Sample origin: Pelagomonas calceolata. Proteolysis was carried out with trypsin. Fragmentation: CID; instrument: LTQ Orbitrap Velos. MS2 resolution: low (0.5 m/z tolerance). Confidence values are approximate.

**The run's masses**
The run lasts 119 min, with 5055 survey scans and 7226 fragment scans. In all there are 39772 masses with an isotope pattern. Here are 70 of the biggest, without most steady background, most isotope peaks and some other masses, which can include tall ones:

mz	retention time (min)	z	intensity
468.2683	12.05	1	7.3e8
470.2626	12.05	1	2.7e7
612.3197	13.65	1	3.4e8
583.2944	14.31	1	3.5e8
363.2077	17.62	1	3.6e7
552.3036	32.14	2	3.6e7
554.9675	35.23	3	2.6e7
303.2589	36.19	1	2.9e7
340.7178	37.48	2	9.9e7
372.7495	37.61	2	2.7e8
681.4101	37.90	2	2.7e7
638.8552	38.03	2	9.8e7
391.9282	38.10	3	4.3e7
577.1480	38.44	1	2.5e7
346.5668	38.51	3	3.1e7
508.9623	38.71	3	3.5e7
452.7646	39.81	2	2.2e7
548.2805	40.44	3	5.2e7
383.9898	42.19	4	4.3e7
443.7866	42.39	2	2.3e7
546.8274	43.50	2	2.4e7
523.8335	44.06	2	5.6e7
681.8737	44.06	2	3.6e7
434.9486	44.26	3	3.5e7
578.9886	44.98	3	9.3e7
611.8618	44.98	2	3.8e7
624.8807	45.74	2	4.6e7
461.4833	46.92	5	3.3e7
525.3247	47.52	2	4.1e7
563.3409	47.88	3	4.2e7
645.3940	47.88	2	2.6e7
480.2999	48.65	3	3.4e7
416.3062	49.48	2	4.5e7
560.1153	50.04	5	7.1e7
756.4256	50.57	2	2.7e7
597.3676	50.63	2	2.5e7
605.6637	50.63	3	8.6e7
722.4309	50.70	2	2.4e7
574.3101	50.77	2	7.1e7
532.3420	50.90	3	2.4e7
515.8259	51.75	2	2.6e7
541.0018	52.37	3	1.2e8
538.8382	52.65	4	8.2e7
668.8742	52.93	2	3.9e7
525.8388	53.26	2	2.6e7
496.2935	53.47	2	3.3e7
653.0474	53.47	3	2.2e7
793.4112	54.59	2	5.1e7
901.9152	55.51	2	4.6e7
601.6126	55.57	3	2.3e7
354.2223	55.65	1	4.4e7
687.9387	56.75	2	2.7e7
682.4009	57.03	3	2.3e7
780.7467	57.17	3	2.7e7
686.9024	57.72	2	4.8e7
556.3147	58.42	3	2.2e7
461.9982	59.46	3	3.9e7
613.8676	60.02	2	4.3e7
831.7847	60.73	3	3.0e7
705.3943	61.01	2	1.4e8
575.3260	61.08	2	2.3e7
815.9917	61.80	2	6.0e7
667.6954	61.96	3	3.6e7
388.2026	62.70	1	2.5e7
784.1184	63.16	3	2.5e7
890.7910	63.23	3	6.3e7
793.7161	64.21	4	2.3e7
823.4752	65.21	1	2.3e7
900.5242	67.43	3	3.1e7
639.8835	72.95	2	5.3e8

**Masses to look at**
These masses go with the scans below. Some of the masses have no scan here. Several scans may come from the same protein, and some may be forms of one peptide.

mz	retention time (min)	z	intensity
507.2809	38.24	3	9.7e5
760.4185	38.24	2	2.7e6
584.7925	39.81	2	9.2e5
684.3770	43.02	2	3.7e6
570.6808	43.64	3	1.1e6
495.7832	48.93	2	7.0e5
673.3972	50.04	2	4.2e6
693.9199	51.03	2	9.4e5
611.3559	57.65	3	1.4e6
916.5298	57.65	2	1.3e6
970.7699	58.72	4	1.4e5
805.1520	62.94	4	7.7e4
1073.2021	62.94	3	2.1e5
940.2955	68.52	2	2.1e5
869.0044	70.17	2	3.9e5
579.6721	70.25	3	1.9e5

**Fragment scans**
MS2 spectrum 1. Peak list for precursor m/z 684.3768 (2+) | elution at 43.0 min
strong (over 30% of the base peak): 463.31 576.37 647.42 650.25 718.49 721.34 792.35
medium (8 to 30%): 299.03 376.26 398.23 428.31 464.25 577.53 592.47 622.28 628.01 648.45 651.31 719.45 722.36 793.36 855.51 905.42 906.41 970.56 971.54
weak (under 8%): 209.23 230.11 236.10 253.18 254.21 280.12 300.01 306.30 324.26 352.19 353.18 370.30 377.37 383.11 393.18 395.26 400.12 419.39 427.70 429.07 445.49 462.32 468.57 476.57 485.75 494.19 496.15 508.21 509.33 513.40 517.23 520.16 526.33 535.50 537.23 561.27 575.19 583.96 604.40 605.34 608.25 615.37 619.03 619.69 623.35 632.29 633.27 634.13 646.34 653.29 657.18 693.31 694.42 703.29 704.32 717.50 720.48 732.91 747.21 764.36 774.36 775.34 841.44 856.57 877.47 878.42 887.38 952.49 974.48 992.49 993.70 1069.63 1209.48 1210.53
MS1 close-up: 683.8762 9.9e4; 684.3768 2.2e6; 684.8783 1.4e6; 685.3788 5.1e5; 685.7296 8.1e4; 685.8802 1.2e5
Interpreted peaks: 376.26 y1; 463.31 y2; 576.37 y3; 647.42 y4; 718.49 y5; 855.51 y6; 428.31 y6²⁺; 970.56 y7; 485.75 y7²⁺; 1069.63 y8; 592.47 y9²⁺; 628.01 y10²⁺; 299.03 b3; 398.23 b4; 650.25 b6; 721.34 b7; 792.35 b8; 905.42 b9; 992.49 b10; 496.15 b5-NH3; 632.29 b6-H2O; 633.27 b6-NH3; 703.29 b7-H2O; 774.36 b8-H2O; 775.34 b8-NH3; 887.38 b9-H2O; 974.48 b10-H2O; 370.30 a4; 622.28 a6; 693.31 a7; 877.47 a9; 377.37 y1 iso1; 464.25 y2 iso1; 577.53 y3 iso1; 634.13 b6-NH3 iso1; 648.45 y4 iso1; 651.31 b6 iso1; 719.45 y5 iso1; 722.36 b7 iso1; 793.36 b8 iso1; 856.57 y6 iso1; 906.41 b9 iso1; 971.54 y7 iso1
Hits:
1. [+42.0106]-AANVDHAAISK[+229.1629], probability 99%
Protein: Thioredoxin domain-containing protein (PECAL_2P12430, A0A8J2SAF4)

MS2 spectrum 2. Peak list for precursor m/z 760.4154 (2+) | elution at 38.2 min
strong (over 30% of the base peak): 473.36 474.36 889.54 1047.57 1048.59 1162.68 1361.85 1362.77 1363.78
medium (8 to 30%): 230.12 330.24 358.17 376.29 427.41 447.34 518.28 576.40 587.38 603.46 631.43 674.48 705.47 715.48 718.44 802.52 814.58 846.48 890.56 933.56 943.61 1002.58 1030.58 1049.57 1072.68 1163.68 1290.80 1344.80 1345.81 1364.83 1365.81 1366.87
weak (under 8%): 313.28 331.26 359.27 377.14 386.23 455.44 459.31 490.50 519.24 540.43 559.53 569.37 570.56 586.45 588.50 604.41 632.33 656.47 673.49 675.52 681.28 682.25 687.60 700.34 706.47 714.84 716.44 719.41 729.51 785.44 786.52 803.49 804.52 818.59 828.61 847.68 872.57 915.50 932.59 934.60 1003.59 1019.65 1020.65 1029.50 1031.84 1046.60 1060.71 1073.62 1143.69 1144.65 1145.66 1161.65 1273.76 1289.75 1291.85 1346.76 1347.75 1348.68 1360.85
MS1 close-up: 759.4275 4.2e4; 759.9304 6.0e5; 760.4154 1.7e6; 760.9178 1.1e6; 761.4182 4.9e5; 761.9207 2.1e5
Interpreted peaks: 376.29 y1; 473.36 y2; 587.38 y3; 674.48 y4; 802.52 y5; 889.54 y6; 1002.58 y7; 1162.68 y8; 358.17 b1; 518.28 b2; 631.43 b3; 718.44 b4; 846.48 b5; 933.56 b6; 1047.57 b7; 455.44 y2-H2O; 569.37 y3-H2O; 656.47 y4-H2O; 785.44 y5-NH3; 872.57 y6-NH3; 1145.66 y8-NH3; 700.34 b4-H2O; 915.50 b6-H2O; 1029.50 b7-H2O; 1030.58 b7-NH3; 330.24 a1; 603.46 a3; 377.14 y1 iso1; 474.36 y2 iso1; 519.24 b2 iso1; 588.50 y3 iso1; 632.33 b3 iso1; 675.52 y4 iso1; 719.41 b4 iso1; 803.49 y5 iso1; 847.68 b5 iso1; 890.56 y6 iso1; 934.60 b6 iso1; 1003.59 y7 iso1; 1048.59 b7 iso1; 1163.68 y8 iso1
Hits:
1. [+229.1629]-QC[+57.0215]LSQSNPK[+229.1629], probability 99%
Protein: Bromo domain-containing protein (PECAL_1P34980, A0A8J2WSU6)

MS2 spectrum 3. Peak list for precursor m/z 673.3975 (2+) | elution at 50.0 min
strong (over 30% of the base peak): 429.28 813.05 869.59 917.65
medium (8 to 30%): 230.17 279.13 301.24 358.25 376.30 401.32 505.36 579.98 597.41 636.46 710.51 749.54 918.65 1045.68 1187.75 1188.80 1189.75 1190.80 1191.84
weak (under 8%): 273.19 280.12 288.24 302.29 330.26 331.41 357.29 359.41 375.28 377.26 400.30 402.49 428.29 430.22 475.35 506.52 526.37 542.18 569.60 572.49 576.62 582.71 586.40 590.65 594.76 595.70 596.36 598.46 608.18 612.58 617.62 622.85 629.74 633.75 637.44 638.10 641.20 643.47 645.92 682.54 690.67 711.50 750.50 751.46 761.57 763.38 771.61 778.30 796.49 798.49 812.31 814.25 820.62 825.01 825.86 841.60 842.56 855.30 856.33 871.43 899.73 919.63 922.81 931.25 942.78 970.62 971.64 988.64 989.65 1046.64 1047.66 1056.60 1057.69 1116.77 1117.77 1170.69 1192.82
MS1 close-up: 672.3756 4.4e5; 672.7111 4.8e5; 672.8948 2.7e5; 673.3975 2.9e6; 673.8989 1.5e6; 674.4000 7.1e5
Interpreted peaks: 376.30 y1; 505.36 y2; 636.46 y3; 749.54 y4; 820.62 y5; 917.65 y6; 988.64 y7; 1045.68 y8; 301.24 b1; 358.25 b2; 429.28 b3; 526.37 b4; 597.41 b5; 710.51 b6; 841.60 b7; 273.19 a1; 330.26 a2; 401.32 a3; 682.54 a6; 377.26 y1 iso1; 430.22 b3 iso1; 506.52 y2 iso1; 598.46 b5 iso1; 637.44 y3 iso1; 711.50 b6 iso1; 750.50 y4 iso1; 842.56 b7 iso1; 918.65 y6 iso1; 989.65 y7 iso1; 1046.64 y8 iso1
Hits:
1. [+229.1629]-AGAPAIMEK[+229.1629], probability 99%
Protein: Nuclear transport factor 2 (PCAL00307_LOCUS18598, A0A6S8XNK5)

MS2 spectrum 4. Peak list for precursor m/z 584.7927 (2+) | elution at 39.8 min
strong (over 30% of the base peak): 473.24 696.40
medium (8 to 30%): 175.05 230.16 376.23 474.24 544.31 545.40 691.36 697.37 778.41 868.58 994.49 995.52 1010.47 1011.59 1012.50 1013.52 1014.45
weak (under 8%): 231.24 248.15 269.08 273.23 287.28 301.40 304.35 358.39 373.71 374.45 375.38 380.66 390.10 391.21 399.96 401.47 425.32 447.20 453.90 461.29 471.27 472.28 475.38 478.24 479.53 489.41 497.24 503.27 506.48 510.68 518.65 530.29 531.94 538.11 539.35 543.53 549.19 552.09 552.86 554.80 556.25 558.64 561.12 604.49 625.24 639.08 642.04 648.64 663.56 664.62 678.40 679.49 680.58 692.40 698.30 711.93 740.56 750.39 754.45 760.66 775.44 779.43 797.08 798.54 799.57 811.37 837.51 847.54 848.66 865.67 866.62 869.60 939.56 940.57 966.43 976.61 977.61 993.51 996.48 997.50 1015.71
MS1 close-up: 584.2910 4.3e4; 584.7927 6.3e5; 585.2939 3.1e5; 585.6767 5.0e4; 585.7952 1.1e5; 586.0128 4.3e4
Interpreted peaks: 175.05 y1; 391.21 y3; 478.24 y4; 625.24 y5; 696.40 y6; 811.37 y7; 868.58 y8; 473.24 b3; 544.31 b4; 691.36 b5; 778.41 b6; 994.49 b8; 273.23 a1; 474.24 b3 iso1; 545.40 b4 iso1; 692.40 b5 iso1; 697.37 y6 iso1; 779.43 b6 iso1; 869.60 y8 iso1; 995.52 b8 iso1
Hits:
1. [+229.1629]-AGDAFSSER, probability 99%
Protein: isoleucine--tRNA ligase (PECAL_4P10830, A0A8J2SU92)

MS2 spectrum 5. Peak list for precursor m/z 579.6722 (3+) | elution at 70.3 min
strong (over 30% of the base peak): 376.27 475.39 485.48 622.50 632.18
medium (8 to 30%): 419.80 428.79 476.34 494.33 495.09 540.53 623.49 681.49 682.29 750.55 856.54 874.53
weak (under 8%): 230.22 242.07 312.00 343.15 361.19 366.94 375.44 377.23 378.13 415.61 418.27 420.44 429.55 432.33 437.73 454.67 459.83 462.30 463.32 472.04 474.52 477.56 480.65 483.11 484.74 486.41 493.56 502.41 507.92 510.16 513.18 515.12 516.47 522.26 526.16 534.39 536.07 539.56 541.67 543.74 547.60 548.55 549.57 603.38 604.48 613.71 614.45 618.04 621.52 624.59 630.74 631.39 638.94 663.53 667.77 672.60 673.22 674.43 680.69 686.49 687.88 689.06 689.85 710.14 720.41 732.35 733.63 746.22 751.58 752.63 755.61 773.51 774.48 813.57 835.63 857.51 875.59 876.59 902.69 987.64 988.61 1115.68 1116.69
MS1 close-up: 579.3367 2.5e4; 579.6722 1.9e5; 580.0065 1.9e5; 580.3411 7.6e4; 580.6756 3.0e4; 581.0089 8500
Interpreted peaks: 376.27 y1; 475.39 y2; 622.50 y3; 750.55 y4; 689.06 y10²⁺; 361.19 b1; 686.49 b4; 773.51 b5; 874.53 b6; 987.64 b7; 494.33 b7²⁺; 1115.68 b8; 632.18 b9²⁺; 681.49 b10²⁺; 856.54 b6-H2O; 428.79 b6-H2O²⁺; 485.48 b7-H2O²⁺; 377.23 y1 iso1; 476.34 y2 iso1; 623.49 y3 iso1; 751.58 y4 iso1; 774.48 b5 iso1; 857.51 b6-H2O iso1; 875.59 b6 iso1; 988.61 b7 iso1; 1116.69 b8 iso1
Hits:
1. [+229.1629]-MPDLSTLQFVK[+229.1629], probability 98%
Protein: Thioredoxin domain-containing protein (PECAL_2P12430, A0A8J2SAF4)

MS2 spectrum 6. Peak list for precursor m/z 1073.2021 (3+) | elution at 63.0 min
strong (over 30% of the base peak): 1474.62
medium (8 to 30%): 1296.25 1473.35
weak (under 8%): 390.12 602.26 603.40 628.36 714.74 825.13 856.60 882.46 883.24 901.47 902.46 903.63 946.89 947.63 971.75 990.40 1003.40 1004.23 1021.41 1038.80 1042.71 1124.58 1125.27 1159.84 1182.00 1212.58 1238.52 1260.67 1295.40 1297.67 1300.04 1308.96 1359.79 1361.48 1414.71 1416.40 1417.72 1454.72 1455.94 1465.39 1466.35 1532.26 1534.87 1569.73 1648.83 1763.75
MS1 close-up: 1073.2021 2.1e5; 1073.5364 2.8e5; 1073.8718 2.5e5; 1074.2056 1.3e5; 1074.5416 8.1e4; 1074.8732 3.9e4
Interpreted peaks: 1454.72 y12; 1569.73 y13; 1308.96 y21²⁺; 390.12 b1; 602.26 b3; 901.47 b6; 1648.83 b11; 825.13 b11²⁺; 1763.75 b12; 882.46 b12²⁺; 946.89 b13²⁺; 1003.40 b14²⁺; 1182.00 b17²⁺; 1238.52 b18²⁺; 1359.79 b20²⁺; 1416.40 b21²⁺; 1473.35 b22²⁺; 603.40 b3 iso1; 902.46 b6 iso1
Hits:
1. [+229.1629]-C[+57.0215]PDAIDK[+229.1629]STSDDEIEINIDQIDPR, probability 99%
Protein: Bromo domain-containing protein (PECAL_1P34980, A0A8J2WSU6)

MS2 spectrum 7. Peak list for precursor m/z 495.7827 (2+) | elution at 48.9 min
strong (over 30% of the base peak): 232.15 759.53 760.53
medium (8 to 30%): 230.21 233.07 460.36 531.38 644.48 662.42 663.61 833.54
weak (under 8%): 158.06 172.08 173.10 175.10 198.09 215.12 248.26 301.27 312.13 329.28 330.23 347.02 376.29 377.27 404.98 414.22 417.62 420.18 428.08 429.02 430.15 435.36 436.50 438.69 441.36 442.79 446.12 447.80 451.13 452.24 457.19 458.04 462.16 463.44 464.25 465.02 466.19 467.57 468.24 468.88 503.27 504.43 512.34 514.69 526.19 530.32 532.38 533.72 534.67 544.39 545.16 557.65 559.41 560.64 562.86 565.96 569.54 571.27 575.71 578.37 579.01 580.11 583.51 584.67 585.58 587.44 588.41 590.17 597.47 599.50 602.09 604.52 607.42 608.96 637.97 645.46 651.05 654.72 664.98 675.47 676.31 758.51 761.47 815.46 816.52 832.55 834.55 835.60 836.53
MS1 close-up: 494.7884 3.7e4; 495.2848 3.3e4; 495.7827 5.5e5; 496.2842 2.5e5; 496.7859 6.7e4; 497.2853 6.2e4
Interpreted peaks: 175.10 y1; 232.15 y2; 662.42 y6; 644.48 b4; 759.53 b5; 816.52 b6; 460.36 b2 or y4; 531.38 y5 or b3; 760.53 b5 iso1
Hits:
1. [+229.1629]-VMALDGR, probability 98%
Protein: Proteasome activator PA28 C-terminal domain-containing protein (PCAL00307_LOCUS11328, A0A6S8UVP6)

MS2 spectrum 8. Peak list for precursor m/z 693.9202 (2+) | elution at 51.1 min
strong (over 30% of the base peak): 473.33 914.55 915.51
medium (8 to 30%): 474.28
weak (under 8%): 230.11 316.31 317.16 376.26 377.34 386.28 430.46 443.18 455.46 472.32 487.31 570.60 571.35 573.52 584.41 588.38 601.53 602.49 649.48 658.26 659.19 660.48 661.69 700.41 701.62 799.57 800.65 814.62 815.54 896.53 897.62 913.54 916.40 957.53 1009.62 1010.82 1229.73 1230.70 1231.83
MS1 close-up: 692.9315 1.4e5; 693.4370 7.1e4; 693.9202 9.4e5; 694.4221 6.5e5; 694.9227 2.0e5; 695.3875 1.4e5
Interpreted peaks: 376.26 y1; 473.33 y2; 588.38 y3; 317.16 b1; 430.46 b2; 487.31 b3; 601.53 b4; 700.41 b5; 799.57 b6; 914.55 b7; 571.35 y3-NH3; 896.53 b7-H2O; 897.62 b7-NH3; 377.34 y1 iso1; 474.28 y2 iso1; 602.49 b4 iso1; 800.65 b6 iso1; 915.51 b7 iso1
Hits:
1. [+229.1629]-SLGNVVDPK[+229.1629], probability 99%
Protein: isoleucine--tRNA ligase (PECAL_4P10830, A0A8J2SU92)

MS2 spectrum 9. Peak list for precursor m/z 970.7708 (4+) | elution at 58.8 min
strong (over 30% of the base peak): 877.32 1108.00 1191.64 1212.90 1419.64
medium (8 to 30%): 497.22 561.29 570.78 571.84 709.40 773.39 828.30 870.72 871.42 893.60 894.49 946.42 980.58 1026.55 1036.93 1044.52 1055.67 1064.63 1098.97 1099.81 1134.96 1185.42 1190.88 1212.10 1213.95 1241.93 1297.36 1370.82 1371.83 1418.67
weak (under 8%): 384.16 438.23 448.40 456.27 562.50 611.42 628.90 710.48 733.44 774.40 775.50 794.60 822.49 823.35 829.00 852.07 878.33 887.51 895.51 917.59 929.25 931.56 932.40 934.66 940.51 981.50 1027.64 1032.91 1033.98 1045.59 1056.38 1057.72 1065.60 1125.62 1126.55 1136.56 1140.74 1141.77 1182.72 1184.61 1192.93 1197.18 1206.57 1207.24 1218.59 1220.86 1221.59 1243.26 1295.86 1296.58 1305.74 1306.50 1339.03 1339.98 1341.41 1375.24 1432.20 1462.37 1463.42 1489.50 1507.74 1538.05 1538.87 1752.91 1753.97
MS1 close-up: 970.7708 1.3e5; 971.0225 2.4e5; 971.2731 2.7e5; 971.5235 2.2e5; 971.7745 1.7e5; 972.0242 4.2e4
Interpreted peaks: 611.42 y5; 1140.74 y8; 570.78 y8²⁺; 1098.97 y16²⁺; 1134.96 y17²⁺; 1191.64 y18²⁺; 1241.93 y19²⁺; 1305.74 y21²⁺; 1418.67 y23²⁺; 946.42 y23³⁺; 1462.37 y24²⁺; 1036.93 y26³⁺; 561.29 b3; 773.39 b5; 1044.52 b8; 1064.63 b17²⁺; 1026.55 b8-H2O; 828.30 y19³⁺ or y13²⁺; 877.32 b16-H2O²⁺ or y14²⁺; 1055.67 y15²⁺ or b17-H2O²⁺; 774.40 b5 iso1; 1027.64 b8-H2O iso1; 1045.59 b8 iso1
Hits:
1. [+229.1629]-M[+15.9949]ALPDLASPEGATLASK[+229.1629]PGLTEDK[+229.1629]ATYSDAR, probability 99%
Protein: Thioredoxin domain-containing protein (PECAL_2P12430, A0A8J2SAF4)

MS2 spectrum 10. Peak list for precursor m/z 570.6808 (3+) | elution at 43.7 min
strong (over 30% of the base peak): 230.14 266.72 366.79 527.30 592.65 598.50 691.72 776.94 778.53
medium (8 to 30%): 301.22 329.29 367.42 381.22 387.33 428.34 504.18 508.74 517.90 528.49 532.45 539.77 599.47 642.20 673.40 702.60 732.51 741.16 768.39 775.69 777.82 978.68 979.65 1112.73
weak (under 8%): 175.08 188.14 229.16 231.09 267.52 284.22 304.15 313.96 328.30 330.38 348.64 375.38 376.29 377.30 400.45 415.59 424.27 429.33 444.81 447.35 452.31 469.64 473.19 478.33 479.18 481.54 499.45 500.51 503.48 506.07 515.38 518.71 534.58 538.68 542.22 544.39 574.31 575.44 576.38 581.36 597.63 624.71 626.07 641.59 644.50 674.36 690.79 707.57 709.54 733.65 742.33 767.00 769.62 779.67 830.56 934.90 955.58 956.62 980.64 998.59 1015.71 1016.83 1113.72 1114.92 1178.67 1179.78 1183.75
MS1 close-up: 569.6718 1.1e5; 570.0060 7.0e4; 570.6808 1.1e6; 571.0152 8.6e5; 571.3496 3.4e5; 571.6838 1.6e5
Interpreted peaks: 175.08 y1; 532.45 y2; 266.72 y2²⁺; 732.51 y4; 366.79 y4²⁺; 1015.71 y7; 508.74 y7²⁺; 1112.73 y8; 1183.75 y9; 592.65 y9²⁺; 642.20 y10²⁺; 691.72 y11²⁺; 329.29 b1; 428.34 b2; 527.30 b3; 598.50 b4; 978.68 b8; 1178.67 b10; 768.39 b11²⁺; 515.38 y2-NH3; 830.56 y5-NH3; 400.45 a2; 301.22 a1 or y6-H2O³⁺; 429.33 b2 iso1; 528.49 b3 iso1; 599.47 b4 iso1; 733.65 y4 iso1; 979.65 b8 iso1; 1113.72 y8 iso1
Hits:
1. [+229.1629]-VVVAPPADAEK[+229.1629]R, probability 99%
Protein: isoleucine--tRNA ligase (PECAL_4P10830, A0A8J2SU92)

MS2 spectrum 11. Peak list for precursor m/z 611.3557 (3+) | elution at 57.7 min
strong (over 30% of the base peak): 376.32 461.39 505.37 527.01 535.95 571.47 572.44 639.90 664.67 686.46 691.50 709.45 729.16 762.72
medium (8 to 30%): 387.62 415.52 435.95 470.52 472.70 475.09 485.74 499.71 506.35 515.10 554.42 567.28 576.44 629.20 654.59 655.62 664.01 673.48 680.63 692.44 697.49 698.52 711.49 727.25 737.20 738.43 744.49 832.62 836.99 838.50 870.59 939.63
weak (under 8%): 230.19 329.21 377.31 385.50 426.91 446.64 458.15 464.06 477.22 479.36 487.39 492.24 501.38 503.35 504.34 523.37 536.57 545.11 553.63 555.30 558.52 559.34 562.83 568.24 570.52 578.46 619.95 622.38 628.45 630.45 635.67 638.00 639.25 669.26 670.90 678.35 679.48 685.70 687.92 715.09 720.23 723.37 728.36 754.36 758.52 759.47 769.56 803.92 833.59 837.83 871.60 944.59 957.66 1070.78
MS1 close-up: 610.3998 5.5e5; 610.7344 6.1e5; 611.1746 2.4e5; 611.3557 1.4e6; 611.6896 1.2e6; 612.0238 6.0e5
Interpreted peaks: 376.32 y1; 505.37 y2; 576.44 y3; 691.50 y4; 329.21 b1; 570.52 b4; 698.52 b5; 769.56 b6; 870.59 b7; 435.95 b7²⁺; 957.66 b8; 479.36 b8²⁺; 1070.78 b9; 535.95 b9²⁺; 571.47 b10²⁺; 629.20 b11²⁺; 664.67 b12²⁺; 729.16 b13²⁺; 487.39 y2-H2O; 673.48 y4-H2O; 744.49 y5-H2O; 939.63 b8-H2O; 470.52 b8-H2O²⁺; 527.01 b9-H2O²⁺; 655.62 b12-H2O²⁺; 377.31 y1 iso1; 506.35 y2 iso1; 692.44 y4 iso1; 871.60 b7 iso1
Hits:
1. [+229.1629]-VGALQATSLADAEK[+229.1629], probability 99%
Protein: Proteasome activator PA28 C-terminal domain-containing protein (PCAL00307_LOCUS11328, A0A6S8UVP6)

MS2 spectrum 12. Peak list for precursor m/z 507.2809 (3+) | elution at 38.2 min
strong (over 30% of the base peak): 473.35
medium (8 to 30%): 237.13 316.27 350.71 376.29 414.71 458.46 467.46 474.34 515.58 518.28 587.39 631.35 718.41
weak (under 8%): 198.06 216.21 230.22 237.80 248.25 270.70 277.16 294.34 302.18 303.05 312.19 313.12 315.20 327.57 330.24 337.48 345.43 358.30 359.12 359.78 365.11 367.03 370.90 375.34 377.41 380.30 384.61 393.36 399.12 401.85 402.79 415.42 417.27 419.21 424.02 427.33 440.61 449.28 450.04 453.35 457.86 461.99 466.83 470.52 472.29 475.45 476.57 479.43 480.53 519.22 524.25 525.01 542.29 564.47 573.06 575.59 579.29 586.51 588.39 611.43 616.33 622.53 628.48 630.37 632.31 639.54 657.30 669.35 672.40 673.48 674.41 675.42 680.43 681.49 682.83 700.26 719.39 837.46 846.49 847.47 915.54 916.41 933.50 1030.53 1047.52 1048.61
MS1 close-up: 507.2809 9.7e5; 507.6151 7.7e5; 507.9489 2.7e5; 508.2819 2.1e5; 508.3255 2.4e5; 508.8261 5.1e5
Same neutral mass as scan 2, at another charge and at about the same time. Recurring here: scan 2's b4, b5, b6, b7, y1, y2, y3 and y4.
Interpreted peaks: 376.29 y1; 473.35 y2; 237.13 y2²⁺; 587.39 y3; 674.41 y4; 401.85 y5²⁺; 518.28 b2; 631.35 b3; 316.27 b3²⁺; 718.41 b4; 846.49 b5; 933.50 b6; 467.46 b6²⁺; 1047.52 b7; 350.71 b4-H2O²⁺; 414.71 b5-H2O²⁺; 458.46 b6-H2O²⁺; 377.41 y1 iso1; 474.34 y2 iso1; 519.22 b2 iso1; 588.39 y3 iso1; 632.31 b3 iso1; 675.42 y4 iso1; 719.39 b4 iso1; 847.47 b5 iso1; 1048.61 b7 iso1
Hits:
1. [+229.1629]-QC[+57.0215]LSQSNPK[+229.1629], probability 99%
Protein: Bromo domain-containing protein (PECAL_1P34980, A0A8J2WSU6)

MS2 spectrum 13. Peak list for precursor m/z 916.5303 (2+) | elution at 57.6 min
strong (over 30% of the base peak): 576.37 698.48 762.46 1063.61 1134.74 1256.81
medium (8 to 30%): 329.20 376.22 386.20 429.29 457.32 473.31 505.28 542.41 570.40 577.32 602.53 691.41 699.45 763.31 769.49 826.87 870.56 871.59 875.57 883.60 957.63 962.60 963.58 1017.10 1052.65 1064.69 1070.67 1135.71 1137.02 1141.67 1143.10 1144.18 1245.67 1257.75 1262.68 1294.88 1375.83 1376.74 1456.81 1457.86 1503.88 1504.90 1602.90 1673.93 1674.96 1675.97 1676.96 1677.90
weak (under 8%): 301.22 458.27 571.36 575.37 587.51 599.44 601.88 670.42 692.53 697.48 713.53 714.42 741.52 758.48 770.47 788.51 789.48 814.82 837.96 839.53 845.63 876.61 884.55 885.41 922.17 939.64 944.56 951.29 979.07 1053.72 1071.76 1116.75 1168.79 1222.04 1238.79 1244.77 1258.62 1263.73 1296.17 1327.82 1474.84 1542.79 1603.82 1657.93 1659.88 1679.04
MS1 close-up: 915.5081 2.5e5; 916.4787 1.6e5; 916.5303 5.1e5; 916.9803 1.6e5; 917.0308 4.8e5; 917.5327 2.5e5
Same neutral mass as scan 11, at another charge and at about the same time. Recurring here: that scan's b6, b7, b8, b9, y1, y2, y3 and y4.
Interpreted peaks: 376.22 y1; 505.28 y2; 576.37 y3; 691.41 y4; 762.46 y5; 875.57 y6; 962.60 y7; 1063.61 y8; 1134.74 y9; 1262.68 y10; 1375.83 y11; 1503.88 y13; 329.20 b1; 386.20 b2; 457.32 b3; 570.40 b4; 698.48 b5; 769.49 b6; 870.56 b7; 957.63 b8; 1070.67 b9; 1141.67 b10; 1256.81 b11; 1327.82 b12; 1456.81 b13; 944.56 y7-H2O; 1116.75 y9-H2O; 1244.77 y10-H2O; 1245.67 y10-NH3; 939.64 b8-H2O; 1052.65 b9-H2O; 1238.79 b11-H2O; 301.22 a1; 429.29 a3; 542.41 a4; 670.42 a5; 741.52 a6; 458.27 b3 iso1; 571.36 b4 iso1; 577.32 y3 iso1; 692.53 y4 iso1; 699.45 b5 iso1; 763.31 y5 iso1; 770.47 b6 iso1; 871.59 b7 iso1; 876.61 y6 iso1; 963.58 y7 iso1; 1064.69 y8 iso1; 1071.76 b9 iso1; 1135.71 y9 iso1; 1257.75 b11 iso1; 1263.73 y10 iso1; 1376.74 y11 iso1; 1457.86 b13 iso1; 1504.90 y13 iso1
Hits:
1. [+229.1629]-VGALQATSLADAEK[+229.1629], probability 99%
Protein: Proteasome activator PA28 C-terminal domain-containing protein (PCAL00307_LOCUS11328, A0A6S8UVP6)

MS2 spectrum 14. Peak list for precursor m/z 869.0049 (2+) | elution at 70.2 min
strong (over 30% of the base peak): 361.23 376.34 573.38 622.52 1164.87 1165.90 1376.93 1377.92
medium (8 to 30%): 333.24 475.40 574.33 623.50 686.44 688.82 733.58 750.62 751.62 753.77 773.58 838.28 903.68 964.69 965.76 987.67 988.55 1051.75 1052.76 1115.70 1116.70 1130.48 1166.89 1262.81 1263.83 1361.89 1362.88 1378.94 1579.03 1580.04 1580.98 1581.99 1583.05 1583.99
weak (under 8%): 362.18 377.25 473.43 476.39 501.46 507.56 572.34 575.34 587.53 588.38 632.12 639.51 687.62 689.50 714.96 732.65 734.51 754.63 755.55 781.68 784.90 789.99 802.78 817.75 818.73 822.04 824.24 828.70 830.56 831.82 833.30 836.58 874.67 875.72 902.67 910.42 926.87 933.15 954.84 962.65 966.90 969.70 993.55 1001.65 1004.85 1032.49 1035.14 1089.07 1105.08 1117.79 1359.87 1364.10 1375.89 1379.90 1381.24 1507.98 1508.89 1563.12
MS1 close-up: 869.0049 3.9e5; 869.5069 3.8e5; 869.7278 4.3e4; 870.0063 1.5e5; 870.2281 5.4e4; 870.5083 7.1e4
The same neutral mass as scan 5, at another charge and at about the same time. Recurring here: that scan's b5, b6, b7, b8, y1, y2, y3 and y4.
Interpreted peaks: 376.34 y1; 475.40 y2; 622.52 y3; 750.62 y4; 964.69 y6; 1051.75 y7; 1164.87 y8; 1376.93 y10; 361.23 b1; 573.38 b3; 686.44 b4; 773.58 b5; 874.67 b6; 987.67 b7; 1115.70 b8; 1262.81 b9; 1361.89 b10; 732.65 y4-H2O; 733.58 y4-NH3; 1359.87 y10-NH3; 755.55 b5-H2O; 969.70 b7-H2O; 333.24 a1; 362.18 b1 iso1; 377.25 y1 iso1; 476.39 y2 iso1; 574.33 b3 iso1; 623.50 y3 iso1; 687.62 b4 iso1; 734.51 y4-NH3 iso1; 751.62 y4 iso1; 965.76 y6 iso1; 1052.76 y7 iso1; 1116.70 b8 iso1; 1165.90 y8 iso1; 1263.83 b9 iso1; 1362.88 b10 iso1; 1377.92 y10 iso1
Hits:
1. [+229.1629]-MPDLSTLQFVK[+229.1629], probability 99%
Protein: Thioredoxin domain-containing protein (PECAL_2P12430, A0A8J2SAF4)

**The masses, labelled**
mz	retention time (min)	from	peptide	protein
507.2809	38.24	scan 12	[+229.1629]-QC[+57.0215]LSQSNPK[+229.1629]	Bromo domain-containing protein (A0A8J2WSU6)
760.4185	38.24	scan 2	[+229.1629]-QC[+57.0215]LSQSNPK[+229.1629]	Bromo domain-containing protein (A0A8J2WSU6)
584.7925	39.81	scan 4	[+229.1629]-AGDAFSSER	isoleucine--tRNA ligase (A0A8J2SU92)
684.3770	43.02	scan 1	[+42.0106]-AANVDHAAISK[+229.1629]	Thioredoxin domain-containing protein (A0A8J2SAF4)
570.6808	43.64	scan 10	[+229.1629]-VVVAPPADAEK[+229.1629]R	isoleucine--tRNA ligase (A0A8J2SU92)
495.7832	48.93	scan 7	[+229.1629]-VMALDGR	Proteasome activator PA28 C-terminal domain-containing protein (A0A6S8UVP6)
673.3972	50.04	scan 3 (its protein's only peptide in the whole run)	[+229.1629]-AGAPAIMEK[+229.1629]	Nuclear transport factor 2 (A0A6S8XNK5) (rests on one peptide)
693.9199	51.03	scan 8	[+229.1629]-SLGNVVDPK[+229.1629]	isoleucine--tRNA ligase (A0A8J2SU92)
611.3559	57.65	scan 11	[+229.1629]-VGALQATSLADAEK[+229.1629]	Proteasome activator PA28 C-terminal domain-containing protein (A0A6S8UVP6)
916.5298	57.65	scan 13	[+229.1629]-VGALQATSLADAEK[+229.1629]	Proteasome activator PA28 C-terminal domain-containing protein (A0A6S8UVP6)
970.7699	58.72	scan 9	[+229.1629]-M[+15.9949]ALPDLASPEGATLASK[+229.1629]PGLTEDK[+229.1629]ATYSDAR	Thioredoxin domain-containing protein (A0A8J2SAF4)
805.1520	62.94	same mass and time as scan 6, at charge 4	[+229.1629]-C[+57.0215]PDAIDK[+229.1629]STSDDEIEINIDQIDPR	Bromo domain-containing protein (A0A8J2WSU6)
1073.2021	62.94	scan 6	[+229.1629]-C[+57.0215]PDAIDK[+229.1629]STSDDEIEINIDQIDPR	Bromo domain-containing protein (A0A8J2WSU6)
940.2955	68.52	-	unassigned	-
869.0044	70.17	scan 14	[+229.1629]-MPDLSTLQFVK[+229.1629]	Thioredoxin domain-containing protein (A0A8J2SAF4)
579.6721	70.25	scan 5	[+229.1629]-MPDLSTLQFVK[+229.1629]	Thioredoxin domain-containing protein (A0A8J2SAF4)

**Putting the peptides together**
- Scans 1, 5, 9 and 14: 3 peptides of Thioredoxin domain-containing protein (PECAL_2P12430, A0A8J2SAF4). These scans cover residues 2-43 and 51-61 of its 236 residues.
- Scans 2, 6 and 12: 2 peptides of Bromo domain-containing protein (PECAL_1P34980, A0A8J2WSU6). These scans cover residues 154-177 and 188-196 of its 213 residues.
- Scans 4, 8 and 10: 3 peptides of isoleucine--tRNA ligase (PECAL_4P10830, A0A8J2SU92). These scans cover residues 658-666, 851-859 and 916-927 of its 1038 residues.
- Scans 7, 11 and 13: 2 peptides of Proteasome activator PA28 C-terminal domain-containing protein (PCAL00307_LOCUS11328, A0A6S8UVP6). These scans cover residues 24-44 of its 240 residues.